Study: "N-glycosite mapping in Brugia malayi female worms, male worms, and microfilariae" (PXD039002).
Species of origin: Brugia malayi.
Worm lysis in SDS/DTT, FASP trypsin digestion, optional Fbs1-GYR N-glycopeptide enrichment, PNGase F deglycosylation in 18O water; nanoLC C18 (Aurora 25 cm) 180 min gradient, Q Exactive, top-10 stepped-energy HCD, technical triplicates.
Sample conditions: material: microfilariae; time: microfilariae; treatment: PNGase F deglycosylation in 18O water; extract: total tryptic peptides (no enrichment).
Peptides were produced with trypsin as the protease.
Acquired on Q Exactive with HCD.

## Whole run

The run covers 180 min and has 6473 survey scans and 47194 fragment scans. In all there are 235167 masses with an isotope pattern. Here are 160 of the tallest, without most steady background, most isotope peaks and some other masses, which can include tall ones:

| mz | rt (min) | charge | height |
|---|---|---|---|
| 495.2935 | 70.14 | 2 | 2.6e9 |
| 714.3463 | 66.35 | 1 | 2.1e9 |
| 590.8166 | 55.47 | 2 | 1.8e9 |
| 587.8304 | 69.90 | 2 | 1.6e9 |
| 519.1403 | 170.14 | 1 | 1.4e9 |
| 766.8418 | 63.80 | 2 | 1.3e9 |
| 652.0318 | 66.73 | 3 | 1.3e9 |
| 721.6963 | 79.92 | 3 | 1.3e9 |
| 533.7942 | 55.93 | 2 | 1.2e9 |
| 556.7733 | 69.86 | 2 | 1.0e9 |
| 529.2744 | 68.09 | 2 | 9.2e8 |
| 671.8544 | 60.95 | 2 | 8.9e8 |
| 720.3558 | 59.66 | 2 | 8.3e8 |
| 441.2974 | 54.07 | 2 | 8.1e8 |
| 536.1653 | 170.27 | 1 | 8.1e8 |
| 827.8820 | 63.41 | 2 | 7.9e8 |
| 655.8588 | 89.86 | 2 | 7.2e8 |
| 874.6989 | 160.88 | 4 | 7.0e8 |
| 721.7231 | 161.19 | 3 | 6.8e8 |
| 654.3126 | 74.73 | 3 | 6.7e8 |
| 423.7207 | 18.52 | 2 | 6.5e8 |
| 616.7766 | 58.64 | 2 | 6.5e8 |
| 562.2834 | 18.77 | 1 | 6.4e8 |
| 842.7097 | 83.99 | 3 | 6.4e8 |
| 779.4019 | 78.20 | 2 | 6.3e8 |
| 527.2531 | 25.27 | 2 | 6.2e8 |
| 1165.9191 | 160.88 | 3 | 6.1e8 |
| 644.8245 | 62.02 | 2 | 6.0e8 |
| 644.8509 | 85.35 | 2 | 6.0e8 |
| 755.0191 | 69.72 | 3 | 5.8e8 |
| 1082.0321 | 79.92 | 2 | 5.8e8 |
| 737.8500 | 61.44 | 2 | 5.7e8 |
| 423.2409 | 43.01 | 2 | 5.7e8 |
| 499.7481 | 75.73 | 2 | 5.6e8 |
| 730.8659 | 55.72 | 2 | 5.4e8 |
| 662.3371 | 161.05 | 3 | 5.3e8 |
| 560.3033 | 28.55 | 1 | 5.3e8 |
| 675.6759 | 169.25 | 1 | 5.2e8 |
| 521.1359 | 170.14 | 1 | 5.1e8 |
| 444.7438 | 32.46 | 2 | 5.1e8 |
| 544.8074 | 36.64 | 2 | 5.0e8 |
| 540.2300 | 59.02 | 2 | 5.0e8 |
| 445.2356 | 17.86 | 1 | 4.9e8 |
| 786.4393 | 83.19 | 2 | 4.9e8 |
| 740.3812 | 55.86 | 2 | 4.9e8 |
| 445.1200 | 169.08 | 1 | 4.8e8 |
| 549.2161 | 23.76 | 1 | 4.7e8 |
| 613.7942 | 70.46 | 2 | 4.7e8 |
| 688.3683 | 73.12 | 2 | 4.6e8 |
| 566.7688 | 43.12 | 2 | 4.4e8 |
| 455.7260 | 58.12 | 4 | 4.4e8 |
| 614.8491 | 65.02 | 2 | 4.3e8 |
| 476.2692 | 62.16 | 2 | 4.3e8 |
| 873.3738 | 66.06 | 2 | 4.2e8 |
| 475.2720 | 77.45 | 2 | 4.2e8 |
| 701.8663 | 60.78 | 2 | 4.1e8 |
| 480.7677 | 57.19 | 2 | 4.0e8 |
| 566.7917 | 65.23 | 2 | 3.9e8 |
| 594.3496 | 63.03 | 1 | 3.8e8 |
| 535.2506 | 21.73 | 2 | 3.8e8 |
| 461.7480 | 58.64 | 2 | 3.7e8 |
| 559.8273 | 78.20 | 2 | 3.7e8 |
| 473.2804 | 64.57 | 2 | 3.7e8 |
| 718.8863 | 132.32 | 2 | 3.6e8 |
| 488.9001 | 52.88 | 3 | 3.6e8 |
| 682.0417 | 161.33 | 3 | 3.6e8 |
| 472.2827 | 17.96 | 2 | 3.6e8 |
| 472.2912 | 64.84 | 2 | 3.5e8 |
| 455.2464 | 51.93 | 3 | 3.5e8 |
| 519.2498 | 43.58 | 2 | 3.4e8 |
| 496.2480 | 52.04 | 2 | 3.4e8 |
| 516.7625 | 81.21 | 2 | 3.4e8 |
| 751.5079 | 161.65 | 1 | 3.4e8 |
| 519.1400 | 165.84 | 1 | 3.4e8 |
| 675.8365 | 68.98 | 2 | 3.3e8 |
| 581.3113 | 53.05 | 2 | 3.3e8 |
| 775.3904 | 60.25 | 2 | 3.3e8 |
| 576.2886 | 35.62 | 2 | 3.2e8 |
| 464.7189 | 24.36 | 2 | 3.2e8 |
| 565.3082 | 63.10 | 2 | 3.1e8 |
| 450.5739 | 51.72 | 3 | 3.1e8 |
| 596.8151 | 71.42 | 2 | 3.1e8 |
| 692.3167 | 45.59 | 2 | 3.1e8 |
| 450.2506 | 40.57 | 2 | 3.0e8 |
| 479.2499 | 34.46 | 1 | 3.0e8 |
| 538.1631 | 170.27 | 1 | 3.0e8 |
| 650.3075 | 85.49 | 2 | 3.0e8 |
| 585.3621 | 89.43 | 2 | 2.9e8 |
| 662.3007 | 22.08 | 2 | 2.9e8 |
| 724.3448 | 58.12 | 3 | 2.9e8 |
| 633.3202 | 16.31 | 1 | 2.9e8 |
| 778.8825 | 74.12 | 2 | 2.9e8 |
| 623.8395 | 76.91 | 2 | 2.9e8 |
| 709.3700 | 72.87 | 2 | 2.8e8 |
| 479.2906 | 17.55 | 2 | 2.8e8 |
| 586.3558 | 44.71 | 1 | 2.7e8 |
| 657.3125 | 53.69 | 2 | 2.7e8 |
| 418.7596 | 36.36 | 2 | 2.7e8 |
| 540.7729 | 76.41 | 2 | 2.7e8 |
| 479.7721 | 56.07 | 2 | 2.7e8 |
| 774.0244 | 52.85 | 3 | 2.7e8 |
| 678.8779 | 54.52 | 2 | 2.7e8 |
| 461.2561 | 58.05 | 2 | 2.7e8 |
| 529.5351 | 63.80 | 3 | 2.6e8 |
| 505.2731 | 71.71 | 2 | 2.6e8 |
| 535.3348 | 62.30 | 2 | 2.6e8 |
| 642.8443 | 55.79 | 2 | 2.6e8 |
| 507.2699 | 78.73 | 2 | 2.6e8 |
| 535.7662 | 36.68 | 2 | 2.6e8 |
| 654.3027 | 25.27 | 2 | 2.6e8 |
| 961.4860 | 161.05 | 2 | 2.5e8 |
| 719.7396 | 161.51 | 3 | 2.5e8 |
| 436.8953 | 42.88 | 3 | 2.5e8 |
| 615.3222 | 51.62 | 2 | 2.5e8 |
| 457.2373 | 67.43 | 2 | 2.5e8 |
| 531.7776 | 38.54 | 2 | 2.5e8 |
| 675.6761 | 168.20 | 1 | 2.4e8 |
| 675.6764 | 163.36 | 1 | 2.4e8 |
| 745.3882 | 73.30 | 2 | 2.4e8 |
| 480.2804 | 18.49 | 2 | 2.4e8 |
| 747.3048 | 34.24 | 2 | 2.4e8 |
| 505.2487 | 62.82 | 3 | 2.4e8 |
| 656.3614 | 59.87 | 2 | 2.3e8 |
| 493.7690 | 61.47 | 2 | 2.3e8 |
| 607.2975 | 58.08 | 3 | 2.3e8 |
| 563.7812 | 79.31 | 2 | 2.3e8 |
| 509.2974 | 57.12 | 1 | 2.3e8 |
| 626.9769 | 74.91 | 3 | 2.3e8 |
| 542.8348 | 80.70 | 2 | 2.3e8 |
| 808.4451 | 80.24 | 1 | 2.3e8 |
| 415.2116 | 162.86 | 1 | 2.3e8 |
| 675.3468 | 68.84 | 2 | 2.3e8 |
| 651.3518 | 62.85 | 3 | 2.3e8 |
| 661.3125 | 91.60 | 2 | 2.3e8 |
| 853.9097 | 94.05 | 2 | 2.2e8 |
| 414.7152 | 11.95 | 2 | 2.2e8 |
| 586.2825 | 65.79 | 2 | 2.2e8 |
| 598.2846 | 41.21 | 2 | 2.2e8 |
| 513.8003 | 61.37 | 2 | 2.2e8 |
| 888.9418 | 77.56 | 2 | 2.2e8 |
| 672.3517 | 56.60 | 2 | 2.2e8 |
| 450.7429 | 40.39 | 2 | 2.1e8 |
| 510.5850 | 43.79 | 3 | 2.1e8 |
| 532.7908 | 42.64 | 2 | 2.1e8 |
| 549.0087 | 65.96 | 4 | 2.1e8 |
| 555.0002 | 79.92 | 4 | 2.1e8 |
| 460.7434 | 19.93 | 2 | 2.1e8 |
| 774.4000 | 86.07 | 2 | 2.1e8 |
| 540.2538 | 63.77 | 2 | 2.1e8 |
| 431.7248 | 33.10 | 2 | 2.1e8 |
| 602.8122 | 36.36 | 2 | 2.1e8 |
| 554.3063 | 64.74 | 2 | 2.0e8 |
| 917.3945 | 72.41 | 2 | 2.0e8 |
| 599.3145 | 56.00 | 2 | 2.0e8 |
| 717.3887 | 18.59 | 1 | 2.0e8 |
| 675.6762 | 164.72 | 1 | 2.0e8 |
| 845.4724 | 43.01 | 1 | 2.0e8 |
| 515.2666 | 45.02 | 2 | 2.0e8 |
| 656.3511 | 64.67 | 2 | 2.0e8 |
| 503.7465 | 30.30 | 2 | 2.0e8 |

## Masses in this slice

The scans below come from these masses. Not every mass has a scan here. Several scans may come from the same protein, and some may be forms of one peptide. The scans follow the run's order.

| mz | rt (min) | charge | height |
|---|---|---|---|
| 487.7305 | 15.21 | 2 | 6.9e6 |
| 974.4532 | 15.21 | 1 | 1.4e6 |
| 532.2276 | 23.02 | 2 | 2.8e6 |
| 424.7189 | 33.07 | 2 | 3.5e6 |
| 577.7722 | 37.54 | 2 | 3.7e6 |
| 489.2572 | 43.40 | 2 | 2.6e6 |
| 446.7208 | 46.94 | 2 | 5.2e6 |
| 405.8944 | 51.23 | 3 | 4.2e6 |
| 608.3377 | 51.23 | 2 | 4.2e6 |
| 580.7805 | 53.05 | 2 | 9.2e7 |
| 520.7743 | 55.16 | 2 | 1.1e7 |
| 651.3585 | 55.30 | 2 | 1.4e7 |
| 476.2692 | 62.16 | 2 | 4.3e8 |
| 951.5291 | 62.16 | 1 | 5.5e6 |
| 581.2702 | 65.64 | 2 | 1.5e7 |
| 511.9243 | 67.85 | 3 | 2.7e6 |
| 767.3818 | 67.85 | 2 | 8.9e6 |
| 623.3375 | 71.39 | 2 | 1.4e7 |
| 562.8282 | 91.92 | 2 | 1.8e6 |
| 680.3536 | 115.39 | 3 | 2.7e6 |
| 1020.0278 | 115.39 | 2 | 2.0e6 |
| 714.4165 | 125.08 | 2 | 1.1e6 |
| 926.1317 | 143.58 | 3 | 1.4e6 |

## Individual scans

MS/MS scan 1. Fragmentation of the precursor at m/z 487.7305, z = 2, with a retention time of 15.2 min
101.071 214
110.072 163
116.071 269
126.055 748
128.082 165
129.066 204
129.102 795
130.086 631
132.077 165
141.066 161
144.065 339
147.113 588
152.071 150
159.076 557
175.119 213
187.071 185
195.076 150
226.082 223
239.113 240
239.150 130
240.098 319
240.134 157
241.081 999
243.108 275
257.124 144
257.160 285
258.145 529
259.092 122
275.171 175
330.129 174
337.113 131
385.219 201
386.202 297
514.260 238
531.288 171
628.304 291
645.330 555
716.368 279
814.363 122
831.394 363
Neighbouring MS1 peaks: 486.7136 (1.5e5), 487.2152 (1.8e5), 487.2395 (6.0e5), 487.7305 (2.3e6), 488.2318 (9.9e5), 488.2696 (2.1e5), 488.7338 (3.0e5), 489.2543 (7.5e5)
Assigned peaks:
101.07 Imm-Q
116.07 a1
129.10 y1-H2O
130.09 y1-NH3
144.07 b1
147.11 y1
159.08 internal DA-CO
187.07 internal DA
241.08 b2-H2O
243.11 internal NQ
257.12 internal QQ
257.16 y2-H2O
258.15 y2-NH3
259.09 b2
275.17 y2
330.13 b3
385.22 y3-H2O
386.20 y3-NH3
514.26 y4-NH3
531.29 y4
628.30 y5-NH3
645.33 y5
716.37 y6
814.36 y7-NH3
831.39 y7
Best match: [Acetyl]-TDANQQQK
Match confidence: 99%
Source protein: Eukaryotic initiation factor 4A (bma-inf-1, A0A0H5S3A6)

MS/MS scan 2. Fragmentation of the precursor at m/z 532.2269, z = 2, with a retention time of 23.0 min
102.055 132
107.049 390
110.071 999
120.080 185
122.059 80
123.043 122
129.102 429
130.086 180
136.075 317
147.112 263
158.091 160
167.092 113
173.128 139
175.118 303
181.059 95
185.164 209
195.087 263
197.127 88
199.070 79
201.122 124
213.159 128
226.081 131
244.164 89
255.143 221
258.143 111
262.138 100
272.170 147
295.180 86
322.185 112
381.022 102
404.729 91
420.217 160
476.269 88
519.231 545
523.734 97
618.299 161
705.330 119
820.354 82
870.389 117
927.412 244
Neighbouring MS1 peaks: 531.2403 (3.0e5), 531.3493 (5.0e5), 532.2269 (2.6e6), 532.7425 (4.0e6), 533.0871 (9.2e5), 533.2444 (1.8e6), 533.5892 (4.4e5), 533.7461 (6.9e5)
Assigned peaks:
102.06 a1
158.09 y1-NH3
175.12 y1
226.08 b2-H2O
255.14 y2-NH3
272.17 y2
519.23 y4
618.30 y5
705.33 y6
820.35 y7
Best match: ENDSVSC[Carbamidomethyl]PR
Match confidence: 99%
Source protein: Asparagine--tRNA ligase, cytoplasmic (Bma-nars-1.6, A0A4E9FJW9)

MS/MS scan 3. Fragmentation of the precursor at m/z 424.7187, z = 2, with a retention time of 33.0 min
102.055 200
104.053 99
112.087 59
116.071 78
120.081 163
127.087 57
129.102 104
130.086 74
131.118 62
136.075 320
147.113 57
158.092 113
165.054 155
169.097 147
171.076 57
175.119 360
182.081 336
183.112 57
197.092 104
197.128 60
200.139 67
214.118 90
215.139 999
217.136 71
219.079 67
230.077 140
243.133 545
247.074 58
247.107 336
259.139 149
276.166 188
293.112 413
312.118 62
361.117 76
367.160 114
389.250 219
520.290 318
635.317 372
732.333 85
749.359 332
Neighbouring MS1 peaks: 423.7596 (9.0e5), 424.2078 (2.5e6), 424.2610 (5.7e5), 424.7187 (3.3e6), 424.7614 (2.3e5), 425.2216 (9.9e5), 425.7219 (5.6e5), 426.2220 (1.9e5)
Assigned peaks:
104.05 Imm-M
112.09 Imm-R-NH3
158.09 y1-NH3
175.12 y1
197.09 b2-NH3
214.12 b2
259.14 y2-NH3
276.17 y2
312.12 b3-NH3
361.12 internal NDM
389.25 y3
520.29 y4
635.32 y5
732.33 y6-NH3
749.36 y6
Best match: VNDMITR
Match confidence: 99%
Source protein: Eukaryotic initiation factor 4A (bma-inf-1, A0A0H5S3A6)

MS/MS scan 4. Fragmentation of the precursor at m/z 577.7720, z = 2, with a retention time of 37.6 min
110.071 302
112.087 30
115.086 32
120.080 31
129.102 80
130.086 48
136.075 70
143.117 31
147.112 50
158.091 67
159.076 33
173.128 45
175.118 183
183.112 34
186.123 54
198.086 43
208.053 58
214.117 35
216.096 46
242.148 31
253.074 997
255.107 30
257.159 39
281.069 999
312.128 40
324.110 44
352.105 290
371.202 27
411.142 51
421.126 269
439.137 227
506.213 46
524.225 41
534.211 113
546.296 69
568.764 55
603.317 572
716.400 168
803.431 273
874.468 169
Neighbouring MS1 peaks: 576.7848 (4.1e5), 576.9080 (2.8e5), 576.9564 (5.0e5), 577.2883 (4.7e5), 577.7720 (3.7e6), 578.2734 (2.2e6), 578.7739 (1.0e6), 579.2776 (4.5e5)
Assigned peaks:
110.07 Imm-H
112.09 Imm-R-NH3
158.09 y1-NH3
159.08 internal AS
175.12 y1
186.12 internal NV-CO
198.09 internal TN-H2O
214.12 internal NV
216.10 internal TN
253.07 a2
257.16 y2-NH3
281.07 b2
324.11 a3
352.11 b3
371.20 y3-NH3
411.14 a4
421.13 b4-H2O
439.14 b4
534.21 b5-H2O
546.30 y5
568.76 prec-H2O^2
603.32 y6
716.40 y7
803.43 y8
874.47 y9
Best match: C[Pyro-carbamidomethyl]HASIGGTNVR
Match confidence: 75%
Close rivals: something unlisted - 25%
Source protein: Eukaryotic initiation factor 4A (bma-inf-1, A0A0H5S3A6), if the peptide is right

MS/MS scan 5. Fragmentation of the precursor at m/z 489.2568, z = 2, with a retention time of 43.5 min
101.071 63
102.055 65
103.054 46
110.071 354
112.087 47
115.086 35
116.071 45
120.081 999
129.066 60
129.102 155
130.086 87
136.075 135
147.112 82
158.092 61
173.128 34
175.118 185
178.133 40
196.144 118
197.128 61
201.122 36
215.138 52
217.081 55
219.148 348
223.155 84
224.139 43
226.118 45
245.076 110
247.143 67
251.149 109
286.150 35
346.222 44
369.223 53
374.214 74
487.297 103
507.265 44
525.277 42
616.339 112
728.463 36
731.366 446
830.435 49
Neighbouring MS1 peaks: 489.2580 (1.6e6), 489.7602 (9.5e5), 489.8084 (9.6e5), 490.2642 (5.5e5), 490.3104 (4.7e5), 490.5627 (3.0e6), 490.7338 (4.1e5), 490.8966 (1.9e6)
Assigned peaks:
101.07 Imm-Q
102.06 Imm-E
112.09 Imm-R-NH3
120.08 Imm-F
158.09 y1-NH3
175.12 y1
217.08 internal DE-CO
219.15 a2
245.08 internal DE
247.14 b2
286.15 y2-NH3
374.21 y3
487.30 y4
616.34 y5
731.37 y6
830.44 y7
Best match: FVDEIAQR
Match confidence: 99%
Source protein: Phosphatidylglycerophosphatase and protein-tyrosine phosphatase 1 (Bm3672, A0A0J9XXU9)

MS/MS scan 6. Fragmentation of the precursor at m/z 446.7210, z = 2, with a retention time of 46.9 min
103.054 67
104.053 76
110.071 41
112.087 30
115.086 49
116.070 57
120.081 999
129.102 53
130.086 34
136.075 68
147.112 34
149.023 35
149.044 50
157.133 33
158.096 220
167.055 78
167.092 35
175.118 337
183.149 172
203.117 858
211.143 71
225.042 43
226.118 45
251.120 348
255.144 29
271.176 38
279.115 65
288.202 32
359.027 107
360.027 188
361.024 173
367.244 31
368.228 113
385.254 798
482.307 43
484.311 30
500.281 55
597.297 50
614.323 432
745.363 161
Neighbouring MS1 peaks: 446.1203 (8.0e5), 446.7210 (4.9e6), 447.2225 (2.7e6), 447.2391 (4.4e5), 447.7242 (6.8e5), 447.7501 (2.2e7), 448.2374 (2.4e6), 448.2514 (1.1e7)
Assigned peaks:
104.05 Imm-M
112.09 Imm-R-NH3
120.08 Imm-F
175.12 y1
183.15 internal PI-CO
211.14 internal PI
251.12 a2
271.18 y2-NH3
279.12 b2
288.20 y2
367.24 y3-H2O
368.23 y3-NH3
385.25 y3
500.28 y4
597.30 y5-NH3
614.32 y5
745.36 y6
Best match: FMNDPIR
Match confidence: 99%
Source protein: Eukaryotic initiation factor 4A (bma-inf-1, A0A0H5S3A6)

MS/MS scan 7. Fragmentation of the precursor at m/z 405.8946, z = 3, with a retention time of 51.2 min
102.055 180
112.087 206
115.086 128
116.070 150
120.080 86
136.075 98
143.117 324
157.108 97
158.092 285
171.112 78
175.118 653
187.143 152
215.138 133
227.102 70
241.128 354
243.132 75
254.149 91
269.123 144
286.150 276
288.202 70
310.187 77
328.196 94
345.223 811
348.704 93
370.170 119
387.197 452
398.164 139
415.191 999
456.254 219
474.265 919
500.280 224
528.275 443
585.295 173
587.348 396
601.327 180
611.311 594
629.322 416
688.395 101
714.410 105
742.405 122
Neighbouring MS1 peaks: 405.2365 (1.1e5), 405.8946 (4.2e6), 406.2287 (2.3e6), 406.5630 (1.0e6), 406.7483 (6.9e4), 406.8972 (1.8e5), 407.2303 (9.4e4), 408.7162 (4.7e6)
Assigned peaks:
102.06 Imm-E
112.09 Imm-R-NH3
143.12 internal GI-CO
157.11 y1-H2O
158.09 y1-NH3
171.11 internal GI
175.12 y1
187.14 internal LT-CO
215.14 internal LT
243.13 internal EL
269.12 b2-NH3
286.15 b2
288.20 y2
328.20 y3-NH3
345.22 y3
387.20 a3
398.16 b3-NH3
415.19 b3
456.25 y4-H2O
474.27 y4
500.28 a4
528.28 b4
587.35 y5
601.33 a5
611.31 b5-H2O
629.32 b5
688.40 y6
714.41 a6
742.41 b6
Best match: REELTLEGIR
Match confidence: 99%
Source protein: Eukaryotic initiation factor 4A (bma-inf-1, A0A0H5S3A6)

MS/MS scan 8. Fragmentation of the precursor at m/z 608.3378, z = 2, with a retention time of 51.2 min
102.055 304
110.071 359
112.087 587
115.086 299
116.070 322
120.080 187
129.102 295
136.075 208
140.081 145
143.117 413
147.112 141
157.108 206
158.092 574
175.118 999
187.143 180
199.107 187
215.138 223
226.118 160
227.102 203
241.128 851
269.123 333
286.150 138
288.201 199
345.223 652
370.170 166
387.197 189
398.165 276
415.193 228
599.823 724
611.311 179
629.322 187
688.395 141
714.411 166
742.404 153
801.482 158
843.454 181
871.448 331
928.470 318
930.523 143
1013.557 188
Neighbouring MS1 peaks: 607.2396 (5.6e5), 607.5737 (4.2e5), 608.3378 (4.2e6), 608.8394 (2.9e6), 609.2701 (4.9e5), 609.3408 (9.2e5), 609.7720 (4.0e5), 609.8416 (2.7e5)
Same neutral mass as scan 7, at another charge and at about the same time. The peaks in common include that scan's b2, b3, b5, b6, y1, y2, y3 and y6.
Assigned peaks:
102.06 Imm-E
112.09 Imm-R-NH3
157.11 y1-H2O
158.09 y1-NH3
175.12 y1
187.14 internal LT-CO
215.14 internal LT
269.12 b2-NH3
286.15 b2
288.20 y2
345.22 y3
387.20 a3
398.17 b3-NH3
415.19 b3
599.82 prec-NH3^2
611.31 b5-H2O
629.32 b5
688.40 y6
714.41 a6
742.40 b6
801.48 y7
843.45 a7
871.45 b7
928.47 b8
930.52 y8
Best match: REELTLEGIR
Match confidence: 99%
Source protein: Eukaryotic initiation factor 4A (bma-inf-1, A0A0H5S3A6)

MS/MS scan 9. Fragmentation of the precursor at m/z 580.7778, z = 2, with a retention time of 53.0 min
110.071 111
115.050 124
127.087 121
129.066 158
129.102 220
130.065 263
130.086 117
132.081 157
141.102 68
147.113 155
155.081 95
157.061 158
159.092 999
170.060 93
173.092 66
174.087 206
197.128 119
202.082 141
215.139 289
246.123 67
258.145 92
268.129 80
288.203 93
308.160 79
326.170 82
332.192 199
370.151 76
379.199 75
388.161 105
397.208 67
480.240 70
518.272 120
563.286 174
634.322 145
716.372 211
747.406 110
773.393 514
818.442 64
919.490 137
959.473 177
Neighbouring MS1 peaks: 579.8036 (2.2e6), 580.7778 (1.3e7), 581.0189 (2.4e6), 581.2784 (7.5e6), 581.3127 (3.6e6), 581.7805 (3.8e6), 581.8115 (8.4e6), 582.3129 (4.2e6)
Assigned peaks:
127.09 internal GP-CO
129.10 y1-H2O
130.09 y1-NH3
147.11 y1
155.08 internal GP
159.09 Imm-W
174.09 a2
202.08 b2
258.15 y2-NH3
332.19 y3
370.15 b3-H2O
388.16 b3
480.24 y8^2
518.27 y4
716.37 y6
773.39 y7
959.47 y8
Best match: NSWGPTWGQK
Match confidence: 99%
Source protein: Asparagine--tRNA ligase, cytoplasmic (Bma-nars-1.6, A0A4E9FJW9)
Likely also present: EITALAPSTMK, charge 2, m/z 581.31; its peaks: y3 379.20, y5 563.29, y6 634.32, y7 747.41, y8 818.44, y9 919.49

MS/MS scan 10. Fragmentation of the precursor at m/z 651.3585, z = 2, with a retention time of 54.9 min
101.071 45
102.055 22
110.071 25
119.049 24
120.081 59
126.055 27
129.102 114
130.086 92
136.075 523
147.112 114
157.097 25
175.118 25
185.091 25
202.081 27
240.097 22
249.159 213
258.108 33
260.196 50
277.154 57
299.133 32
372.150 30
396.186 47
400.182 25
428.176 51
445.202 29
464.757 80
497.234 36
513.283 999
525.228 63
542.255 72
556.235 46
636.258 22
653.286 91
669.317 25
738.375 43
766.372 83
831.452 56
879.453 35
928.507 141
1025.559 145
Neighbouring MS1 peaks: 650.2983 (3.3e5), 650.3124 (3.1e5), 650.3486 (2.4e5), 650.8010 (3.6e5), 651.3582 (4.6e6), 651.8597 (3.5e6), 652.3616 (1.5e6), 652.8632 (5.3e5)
Assigned peaks:
101.07 Imm-Q
102.06 Imm-E
129.10 y1-H2O
130.09 y1-NH3
136.08 Imm-Y
147.11 y1
157.10 internal PS-CO
185.09 internal PS
202.08 internal SN
240.10 internal EQ-H2O
249.16 a2
258.11 internal EQ
260.20 y2
277.15 b2
299.13 internal PSN
372.15 internal NEQ
396.19 internal PPSN
428.18 internal PSNE
464.76 y8^2
513.28 y9^2
525.23 internal PPSNE
556.24 internal PSNEQ
653.29 internal PPSNEQ
669.32 internal PSNEQI
831.45 y7
928.51 y8
1025.56 y9
Best match: YLPPSNEQILK
Match confidence: 99%
Source protein: Asparagine--tRNA ligase, cytoplasmic (Bma-nars-1.6, A0A4E9FJW9)

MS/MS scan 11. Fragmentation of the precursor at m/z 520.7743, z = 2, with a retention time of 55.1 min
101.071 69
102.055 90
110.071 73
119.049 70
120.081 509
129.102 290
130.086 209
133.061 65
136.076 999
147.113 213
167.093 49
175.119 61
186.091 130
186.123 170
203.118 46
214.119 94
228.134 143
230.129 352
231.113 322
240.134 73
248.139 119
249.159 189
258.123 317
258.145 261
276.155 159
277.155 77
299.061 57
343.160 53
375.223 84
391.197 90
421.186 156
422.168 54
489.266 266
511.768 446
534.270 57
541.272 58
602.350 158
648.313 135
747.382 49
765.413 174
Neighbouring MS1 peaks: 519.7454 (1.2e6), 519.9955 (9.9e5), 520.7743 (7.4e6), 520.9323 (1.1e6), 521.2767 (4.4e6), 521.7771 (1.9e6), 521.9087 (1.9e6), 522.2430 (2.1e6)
Assigned peaks:
101.07 a1
102.06 Imm-E
120.08 Imm-F
129.10 y1-H2O
130.09 y1-NH3
136.08 Imm-Y
147.11 y1
186.12 internal NV-CO
214.12 internal NV
228.13 internal IN
248.14 a2
249.16 internal YI-CO
258.12 b2-H2O
258.15 y2-H2O
276.16 y2
277.16 internal YI
343.16 internal NVE
375.22 y3
391.20 internal YIN
421.19 b3-H2O
422.17 b3-NH3
489.27 y4
511.77 prec-H2O^2
534.27 b4-H2O
602.35 y5
648.31 b5-H2O
747.38 b6-H2O
765.41 y6
Best match: QFYINVEK
Match confidence: 99%
Source protein: Eukaryotic initiation factor 4A (bma-inf-1, A0A0H5S3A6)

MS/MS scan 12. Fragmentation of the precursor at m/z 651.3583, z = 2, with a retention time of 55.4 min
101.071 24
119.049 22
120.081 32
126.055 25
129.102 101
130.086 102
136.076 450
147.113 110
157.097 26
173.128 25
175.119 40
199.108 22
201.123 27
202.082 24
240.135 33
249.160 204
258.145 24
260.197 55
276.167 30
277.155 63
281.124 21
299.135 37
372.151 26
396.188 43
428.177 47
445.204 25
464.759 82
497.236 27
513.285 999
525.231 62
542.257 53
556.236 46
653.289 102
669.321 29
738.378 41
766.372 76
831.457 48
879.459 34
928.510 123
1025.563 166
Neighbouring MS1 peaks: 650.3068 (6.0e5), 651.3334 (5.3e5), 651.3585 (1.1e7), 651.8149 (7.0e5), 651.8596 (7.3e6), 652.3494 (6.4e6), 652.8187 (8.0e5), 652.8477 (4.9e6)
The same precursor as scan 10. The peaks in common include scan 10's b2, y1, y2, y7, y8, y8^2, y9 and y9^2.
Assigned peaks:
101.07 Imm-Q
129.10 y1-H2O
130.09 y1-NH3
136.08 Imm-Y
147.11 y1
202.08 internal SN
249.16 a2
260.20 y2
277.16 b2
281.12 internal PSN-H2O
299.14 internal PSN
372.15 internal NEQ
396.19 internal PPSN
428.18 internal PSNE
464.76 y8^2
513.29 y9^2
525.23 internal PPSNE
556.24 internal PSNEQ
653.29 internal PPSNEQ
669.32 internal PSNEQI
831.46 y7
928.51 y8
1025.56 y9
Best match: YLPPSNEQILK
Match confidence: 99%
Source protein: Asparagine--tRNA ligase, cytoplasmic (Bma-nars-1.6, A0A4E9FJW9)

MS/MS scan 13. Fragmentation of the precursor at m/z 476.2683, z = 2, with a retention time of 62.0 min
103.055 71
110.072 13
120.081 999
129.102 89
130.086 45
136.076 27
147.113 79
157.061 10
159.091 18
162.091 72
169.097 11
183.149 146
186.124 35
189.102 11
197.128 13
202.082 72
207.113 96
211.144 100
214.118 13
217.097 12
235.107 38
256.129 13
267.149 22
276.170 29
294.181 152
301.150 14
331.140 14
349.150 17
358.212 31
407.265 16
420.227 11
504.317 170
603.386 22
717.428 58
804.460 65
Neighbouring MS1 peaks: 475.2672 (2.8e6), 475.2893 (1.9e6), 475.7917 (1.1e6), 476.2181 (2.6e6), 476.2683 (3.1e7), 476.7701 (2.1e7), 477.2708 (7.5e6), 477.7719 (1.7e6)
Assigned peaks:
120.08 Imm-F
129.10 y1-H2O
130.09 y1-NH3
147.11 y1
183.15 internal PI-CO
186.12 internal NV-CO
197.13 internal VP
202.08 internal SN
207.11 a2
211.14 internal PI
214.12 internal NV
217.10 b2-H2O
235.11 b2
276.17 y2-H2O
294.18 y2
301.15 internal SNV
331.14 b3-H2O
349.15 b3
358.21 internal PIF
407.27 y3
504.32 y4
603.39 y5
717.43 y6
804.46 y7
Best match: FSNVPIFK
Match confidence: 99%
Source protein: Asparagine--tRNA ligase, cytoplasmic (Bma-nars-1.6, A0A4E9FJW9)

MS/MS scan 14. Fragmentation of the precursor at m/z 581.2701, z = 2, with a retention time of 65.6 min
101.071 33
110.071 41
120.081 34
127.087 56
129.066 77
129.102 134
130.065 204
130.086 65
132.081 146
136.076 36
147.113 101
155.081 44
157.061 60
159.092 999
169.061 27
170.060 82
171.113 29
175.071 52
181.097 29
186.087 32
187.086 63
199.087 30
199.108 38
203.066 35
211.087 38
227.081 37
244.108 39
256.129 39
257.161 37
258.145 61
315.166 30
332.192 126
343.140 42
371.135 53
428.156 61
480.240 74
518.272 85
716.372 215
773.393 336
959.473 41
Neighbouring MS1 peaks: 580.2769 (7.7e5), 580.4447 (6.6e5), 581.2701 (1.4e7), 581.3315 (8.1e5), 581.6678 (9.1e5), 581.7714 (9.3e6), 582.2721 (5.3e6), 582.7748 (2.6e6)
Relative to scan 9, the neutral mass is about 0.98 Da heavier. Recurring here: that scan's y1, y3, y4, y6, y7, y8 and y8^2. Shifted by that mass: scan 9's b2 to 203.07.
Assigned peaks:
101.07 Imm-Q
127.09 internal GP-CO
129.10 y1-H2O
130.09 y1-NH3
147.11 y1
155.08 internal GP
159.09 Imm-W
171.11 internal PT-CO
175.07 a2
181.10 internal PT-H2O
186.09 internal GQ
199.11 internal PT
203.07 b2
244.11 internal WG
256.13 internal GPT
257.16 y2-H2O
258.15 y2-NH3
315.17 y3-NH3
332.19 y3
371.14 b3-H2O
428.16 b4-H2O
480.24 y8^2
518.27 y4
716.37 y6
773.39 y7
959.47 y8
Best match: N[Deamidated]SWGPTWGQK
Match confidence: 98%
Source protein: Asparagine--tRNA ligase, cytoplasmic (Bma-nars-1.6, A0A4E9FJW9)

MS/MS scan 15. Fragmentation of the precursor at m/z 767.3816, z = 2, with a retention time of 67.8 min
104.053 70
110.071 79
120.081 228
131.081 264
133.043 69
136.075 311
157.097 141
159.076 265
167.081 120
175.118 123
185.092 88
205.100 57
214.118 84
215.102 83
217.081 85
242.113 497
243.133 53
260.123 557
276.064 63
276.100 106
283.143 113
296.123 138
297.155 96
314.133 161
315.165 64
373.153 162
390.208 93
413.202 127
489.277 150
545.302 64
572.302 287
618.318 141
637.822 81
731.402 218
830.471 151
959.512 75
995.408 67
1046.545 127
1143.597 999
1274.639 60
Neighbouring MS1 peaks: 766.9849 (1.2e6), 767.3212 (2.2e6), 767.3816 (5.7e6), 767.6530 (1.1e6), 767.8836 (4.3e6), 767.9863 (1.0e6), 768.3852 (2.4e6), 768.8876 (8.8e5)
Assigned peaks:
104.05 Imm-M
131.08 a2
157.10 internal PS-CO
159.08 b2
167.08 internal PS-H2O
175.12 y1
185.09 internal PS
217.08 internal SE
242.11 b3-H2O
243.13 internal LE
260.12 b3
296.12 internal PSE-H2O
297.16 internal VTN-H2O
314.13 internal PSE
315.17 internal VTN
373.15 b4-H2O
390.21 y3
413.20 internal PSEV
489.28 y4
572.30 y10^2
618.32 y5
637.82 y11^2
731.40 y6
830.47 y7
959.51 y8
1046.55 y9
1143.60 y10
1274.64 y11
Best match: SATMPSEVLEVTNR
Match confidence: 99%
Source protein: Eukaryotic initiation factor 4A (bma-inf-1, A0A0H5S3A6)

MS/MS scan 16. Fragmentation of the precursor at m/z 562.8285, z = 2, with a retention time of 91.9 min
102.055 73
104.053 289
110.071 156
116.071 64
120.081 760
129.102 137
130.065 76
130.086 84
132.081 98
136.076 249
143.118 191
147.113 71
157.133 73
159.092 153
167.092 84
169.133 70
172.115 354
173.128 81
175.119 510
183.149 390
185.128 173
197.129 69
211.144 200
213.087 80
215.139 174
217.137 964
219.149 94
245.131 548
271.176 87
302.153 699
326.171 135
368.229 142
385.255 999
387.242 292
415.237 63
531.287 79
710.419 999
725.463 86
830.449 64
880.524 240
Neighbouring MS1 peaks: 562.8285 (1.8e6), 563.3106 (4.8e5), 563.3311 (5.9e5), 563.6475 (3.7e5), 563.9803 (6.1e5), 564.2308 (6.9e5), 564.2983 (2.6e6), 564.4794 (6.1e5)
Assigned peaks:
104.05 Imm-M
175.12 y1
183.15 internal IP-CO
211.14 internal IP
213.09 internal DP
217.14 a2
245.13 b2
271.18 y2-NH3
302.15 b3
326.17 internal PLD
368.23 y3-NH3
385.26 y3
387.24 a4
415.24 b4
710.42 y6
880.52 y8
Best match: MLGIPLDPIR
Match confidence: 98%
Source protein: Armadillo/beta-catenin-like repeat family protein (bma-hmp-2, A0A0I9N784)

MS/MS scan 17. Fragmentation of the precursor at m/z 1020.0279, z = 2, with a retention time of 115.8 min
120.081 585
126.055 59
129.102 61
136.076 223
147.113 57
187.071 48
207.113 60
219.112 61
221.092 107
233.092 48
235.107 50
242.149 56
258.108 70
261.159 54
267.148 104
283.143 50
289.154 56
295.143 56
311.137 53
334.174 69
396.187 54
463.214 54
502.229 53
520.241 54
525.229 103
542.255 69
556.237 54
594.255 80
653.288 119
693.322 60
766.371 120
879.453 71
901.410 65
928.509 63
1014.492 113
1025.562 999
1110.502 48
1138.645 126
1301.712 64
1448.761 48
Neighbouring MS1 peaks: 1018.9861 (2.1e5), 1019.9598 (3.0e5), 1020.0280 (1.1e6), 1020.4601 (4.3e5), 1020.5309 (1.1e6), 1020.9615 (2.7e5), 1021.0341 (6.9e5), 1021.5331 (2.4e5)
Relative to scan 10, this peptide measures about 737.34 Da heavier. Recurring here: scan 10's y1, y8 and y9. Moved by the same mass: that scan's b2 to 1014.49 (b9 here).
Assigned peaks:
120.08 Imm-F
129.10 y1-H2O
136.08 Imm-Y
147.11 y1
187.07 internal AD
219.11 internal AF
221.09 b2
242.15 internal QI
258.11 internal EQ
283.14 internal FY-CO
311.14 internal FY
334.17 b3
396.19 internal PPSN
502.23 b5-H2O
520.24 b5
525.23 internal PPSNE
556.24 internal PSNEQ
653.29 internal PPSNEQ
901.41 b8
928.51 y8
1014.49 b9
1025.56 y9
1138.65 y10
1301.71 y11
Best match: YGLADAFYLPPSNEQILK
Match confidence: 99%
Source protein: Asparagine--tRNA ligase, cytoplasmic (Bma-nars-1.6, A0A4E9FJW9)

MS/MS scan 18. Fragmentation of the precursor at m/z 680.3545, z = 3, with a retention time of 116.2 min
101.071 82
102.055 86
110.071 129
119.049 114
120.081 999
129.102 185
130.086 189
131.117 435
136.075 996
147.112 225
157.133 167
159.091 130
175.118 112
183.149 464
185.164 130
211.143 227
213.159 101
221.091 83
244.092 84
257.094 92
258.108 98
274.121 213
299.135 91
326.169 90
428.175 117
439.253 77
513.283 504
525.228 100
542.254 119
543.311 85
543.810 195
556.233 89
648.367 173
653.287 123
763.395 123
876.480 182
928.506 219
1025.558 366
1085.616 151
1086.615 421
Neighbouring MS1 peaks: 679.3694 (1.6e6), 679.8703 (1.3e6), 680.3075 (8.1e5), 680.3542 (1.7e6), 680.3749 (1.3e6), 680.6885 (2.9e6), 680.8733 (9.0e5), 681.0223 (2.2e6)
The same neutral mass as scan 17, in a different charge state and at about the same time. Recurring here: scan 17's b2, y1, y8 and y9.
Assigned peaks:
101.07 Imm-Q
102.06 Imm-E
120.08 Imm-F
129.10 y1-H2O
130.09 y1-NH3
136.08 Imm-Y
147.11 y1
183.15 internal LP-CO
211.14 internal LP
221.09 b2
244.09 internal NE
258.11 internal EQ
299.14 internal PSN
428.18 internal PSNE
513.28 y9^2
525.23 internal PPSNE
556.23 internal PSNEQ
653.29 internal PPSNEQ
928.51 y8
1025.56 y9
Best match: YGLADAFYLPPSNEQILK
Match confidence: 60%
Close rivals: something unlisted - 40%
Source protein: Asparagine--tRNA ligase, cytoplasmic (Bma-nars-1.6, A0A4E9FJW9), if the peptide is right

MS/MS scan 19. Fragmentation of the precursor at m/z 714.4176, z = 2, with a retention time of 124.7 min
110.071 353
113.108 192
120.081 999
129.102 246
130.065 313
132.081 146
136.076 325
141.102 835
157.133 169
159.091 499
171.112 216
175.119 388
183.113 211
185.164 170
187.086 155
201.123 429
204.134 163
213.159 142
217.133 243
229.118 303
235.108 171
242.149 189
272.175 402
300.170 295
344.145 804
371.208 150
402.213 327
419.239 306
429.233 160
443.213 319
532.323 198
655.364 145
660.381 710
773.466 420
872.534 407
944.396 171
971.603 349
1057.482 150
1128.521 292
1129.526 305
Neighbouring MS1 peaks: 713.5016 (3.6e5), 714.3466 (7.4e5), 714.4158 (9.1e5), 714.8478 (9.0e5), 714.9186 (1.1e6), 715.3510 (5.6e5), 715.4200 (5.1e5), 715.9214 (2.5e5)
Assigned peaks:
120.08 Imm-F
171.11 internal LG
175.12 y1
185.16 internal IV-CO
201.12 a2
213.16 internal IV
229.12 b2
242.15 internal LGA
344.15 b3
402.21 y3-NH3
419.24 y3
443.21 internal DDIV
532.32 y4
655.36 b6
660.38 y6
773.47 y7
872.53 y8
971.60 y9
Best match: IDDIVVLGALPFR
Match confidence: 99%
Source protein: Phosphatidylglycerophosphatase and protein-tyrosine phosphatase 1 (Bm3672, A0A0J9XXU9)

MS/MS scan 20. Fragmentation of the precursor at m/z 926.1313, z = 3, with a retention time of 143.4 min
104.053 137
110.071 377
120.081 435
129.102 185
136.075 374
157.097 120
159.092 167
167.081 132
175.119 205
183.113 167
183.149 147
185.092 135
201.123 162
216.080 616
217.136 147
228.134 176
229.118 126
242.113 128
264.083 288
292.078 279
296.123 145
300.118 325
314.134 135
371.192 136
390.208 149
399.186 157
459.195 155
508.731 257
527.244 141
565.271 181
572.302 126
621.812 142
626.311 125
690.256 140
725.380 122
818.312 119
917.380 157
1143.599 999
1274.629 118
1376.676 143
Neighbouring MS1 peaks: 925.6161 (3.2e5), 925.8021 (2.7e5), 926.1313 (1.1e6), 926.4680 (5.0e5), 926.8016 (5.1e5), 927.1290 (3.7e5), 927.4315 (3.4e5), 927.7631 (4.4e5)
Assigned peaks:
104.05 Imm-M
175.12 y1
264.08 a2
292.08 b2
296.12 internal PSE-H2O
300.12 internal PSD
314.13 internal PSE
390.21 y3
399.19 internal PSDV
527.24 internal PSDVQ
572.30 y10^2
626.31 internal PSDVQV
690.26 b6
818.31 b7
917.38 b8
1143.60 y10
1274.63 y11
Best match: C[Carbamidomethyl]MPSDVQVVLLSATMPSEVLEVTNR via the M+1 peak
Match confidence: 90%
Source protein: Eukaryotic initiation factor 4A (bma-inf-1, A0A0H5S3A6)

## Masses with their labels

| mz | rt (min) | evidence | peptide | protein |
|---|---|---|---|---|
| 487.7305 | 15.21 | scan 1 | [Acetyl]-TDANQQQK | bma-inf-1 |
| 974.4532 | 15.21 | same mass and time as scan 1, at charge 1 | [Acetyl]-TDANQQQK | bma-inf-1 |
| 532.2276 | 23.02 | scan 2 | ENDSVSC[Carbamidomethyl]PR | Bma-nars-1.6 |
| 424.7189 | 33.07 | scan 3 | VNDMITR | bma-inf-1 |
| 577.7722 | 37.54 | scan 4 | C[Pyro-carbamidomethyl]HASIGGTNVR (uncertain) | bma-inf-1, if the peptide is right |
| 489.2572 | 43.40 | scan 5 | FVDEIAQR | Phosphatidylglycerophosphatase and protein-tyrosine phosphatase 1 (A0A0J9XXU9) |
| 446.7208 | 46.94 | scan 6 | FMNDPIR | bma-inf-1 |
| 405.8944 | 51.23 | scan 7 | REELTLEGIR | bma-inf-1 |
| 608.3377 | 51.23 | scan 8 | REELTLEGIR | bma-inf-1 |
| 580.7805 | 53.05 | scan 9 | NSWGPTWGQK | Bma-nars-1.6 |
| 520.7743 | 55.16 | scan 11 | QFYINVEK | bma-inf-1 |
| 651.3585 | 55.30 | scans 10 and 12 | YLPPSNEQILK | Bma-nars-1.6 |
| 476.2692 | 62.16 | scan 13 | FSNVPIFK | Bma-nars-1.6 |
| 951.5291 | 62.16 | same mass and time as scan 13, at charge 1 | FSNVPIFK | Bma-nars-1.6 |
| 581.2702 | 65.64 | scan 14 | N[Deamidated]SWGPTWGQK | Bma-nars-1.6 |
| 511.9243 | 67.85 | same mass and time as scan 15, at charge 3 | SATMPSEVLEVTNR | bma-inf-1 |
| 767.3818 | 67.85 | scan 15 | SATMPSEVLEVTNR | bma-inf-1 |
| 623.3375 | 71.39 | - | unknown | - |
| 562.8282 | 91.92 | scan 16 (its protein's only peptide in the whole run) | MLGIPLDPIR | bma-hmp-2 (rests on one peptide) |
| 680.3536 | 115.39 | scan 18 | YGLADAFYLPPSNEQILK (uncertain) | Bma-nars-1.6, if the peptide is right |
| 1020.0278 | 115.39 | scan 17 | YGLADAFYLPPSNEQILK | Bma-nars-1.6 |
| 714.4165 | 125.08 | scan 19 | IDDIVVLGALPFR | Phosphatidylglycerophosphatase and protein-tyrosine phosphatase 1 (A0A0J9XXU9) |
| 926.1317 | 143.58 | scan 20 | C[Carbamidomethyl]MPSDVQVVLLSATMPSEVLEVTNR via the M+1 peak | bma-inf-1 |

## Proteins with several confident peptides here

- Scans 1, 3, 6, 7, 8, 11, 15 and 20: 7 peptides of Eukaryotic initiation factor 4A (bma-inf-1, A0A0H5S3A6). These scans cover residues 2-9, 171-177, 211-242 and 247-264 of its 415 residues. Scan 4 may belong here too.
- Scans 2, 9, 10, 12, 13, 14 and 17: 5 peptides of Asparagine--tRNA ligase, cytoplasmic (Bma-nars-1.6, A0A4E9FJW9). These scans cover residues 608-616, 624-641, 691-700 and 717-724 of its 724 residues. Scan 18 may belong here too.
- Scans 5 and 19: 2 peptides of Phosphatidylglycerophosphatase and protein-tyrosine phosphatase 1 (Bm3672, A0A0J9XXU9). These scans cover residues 31-43 and 109-116 of its 185 residues.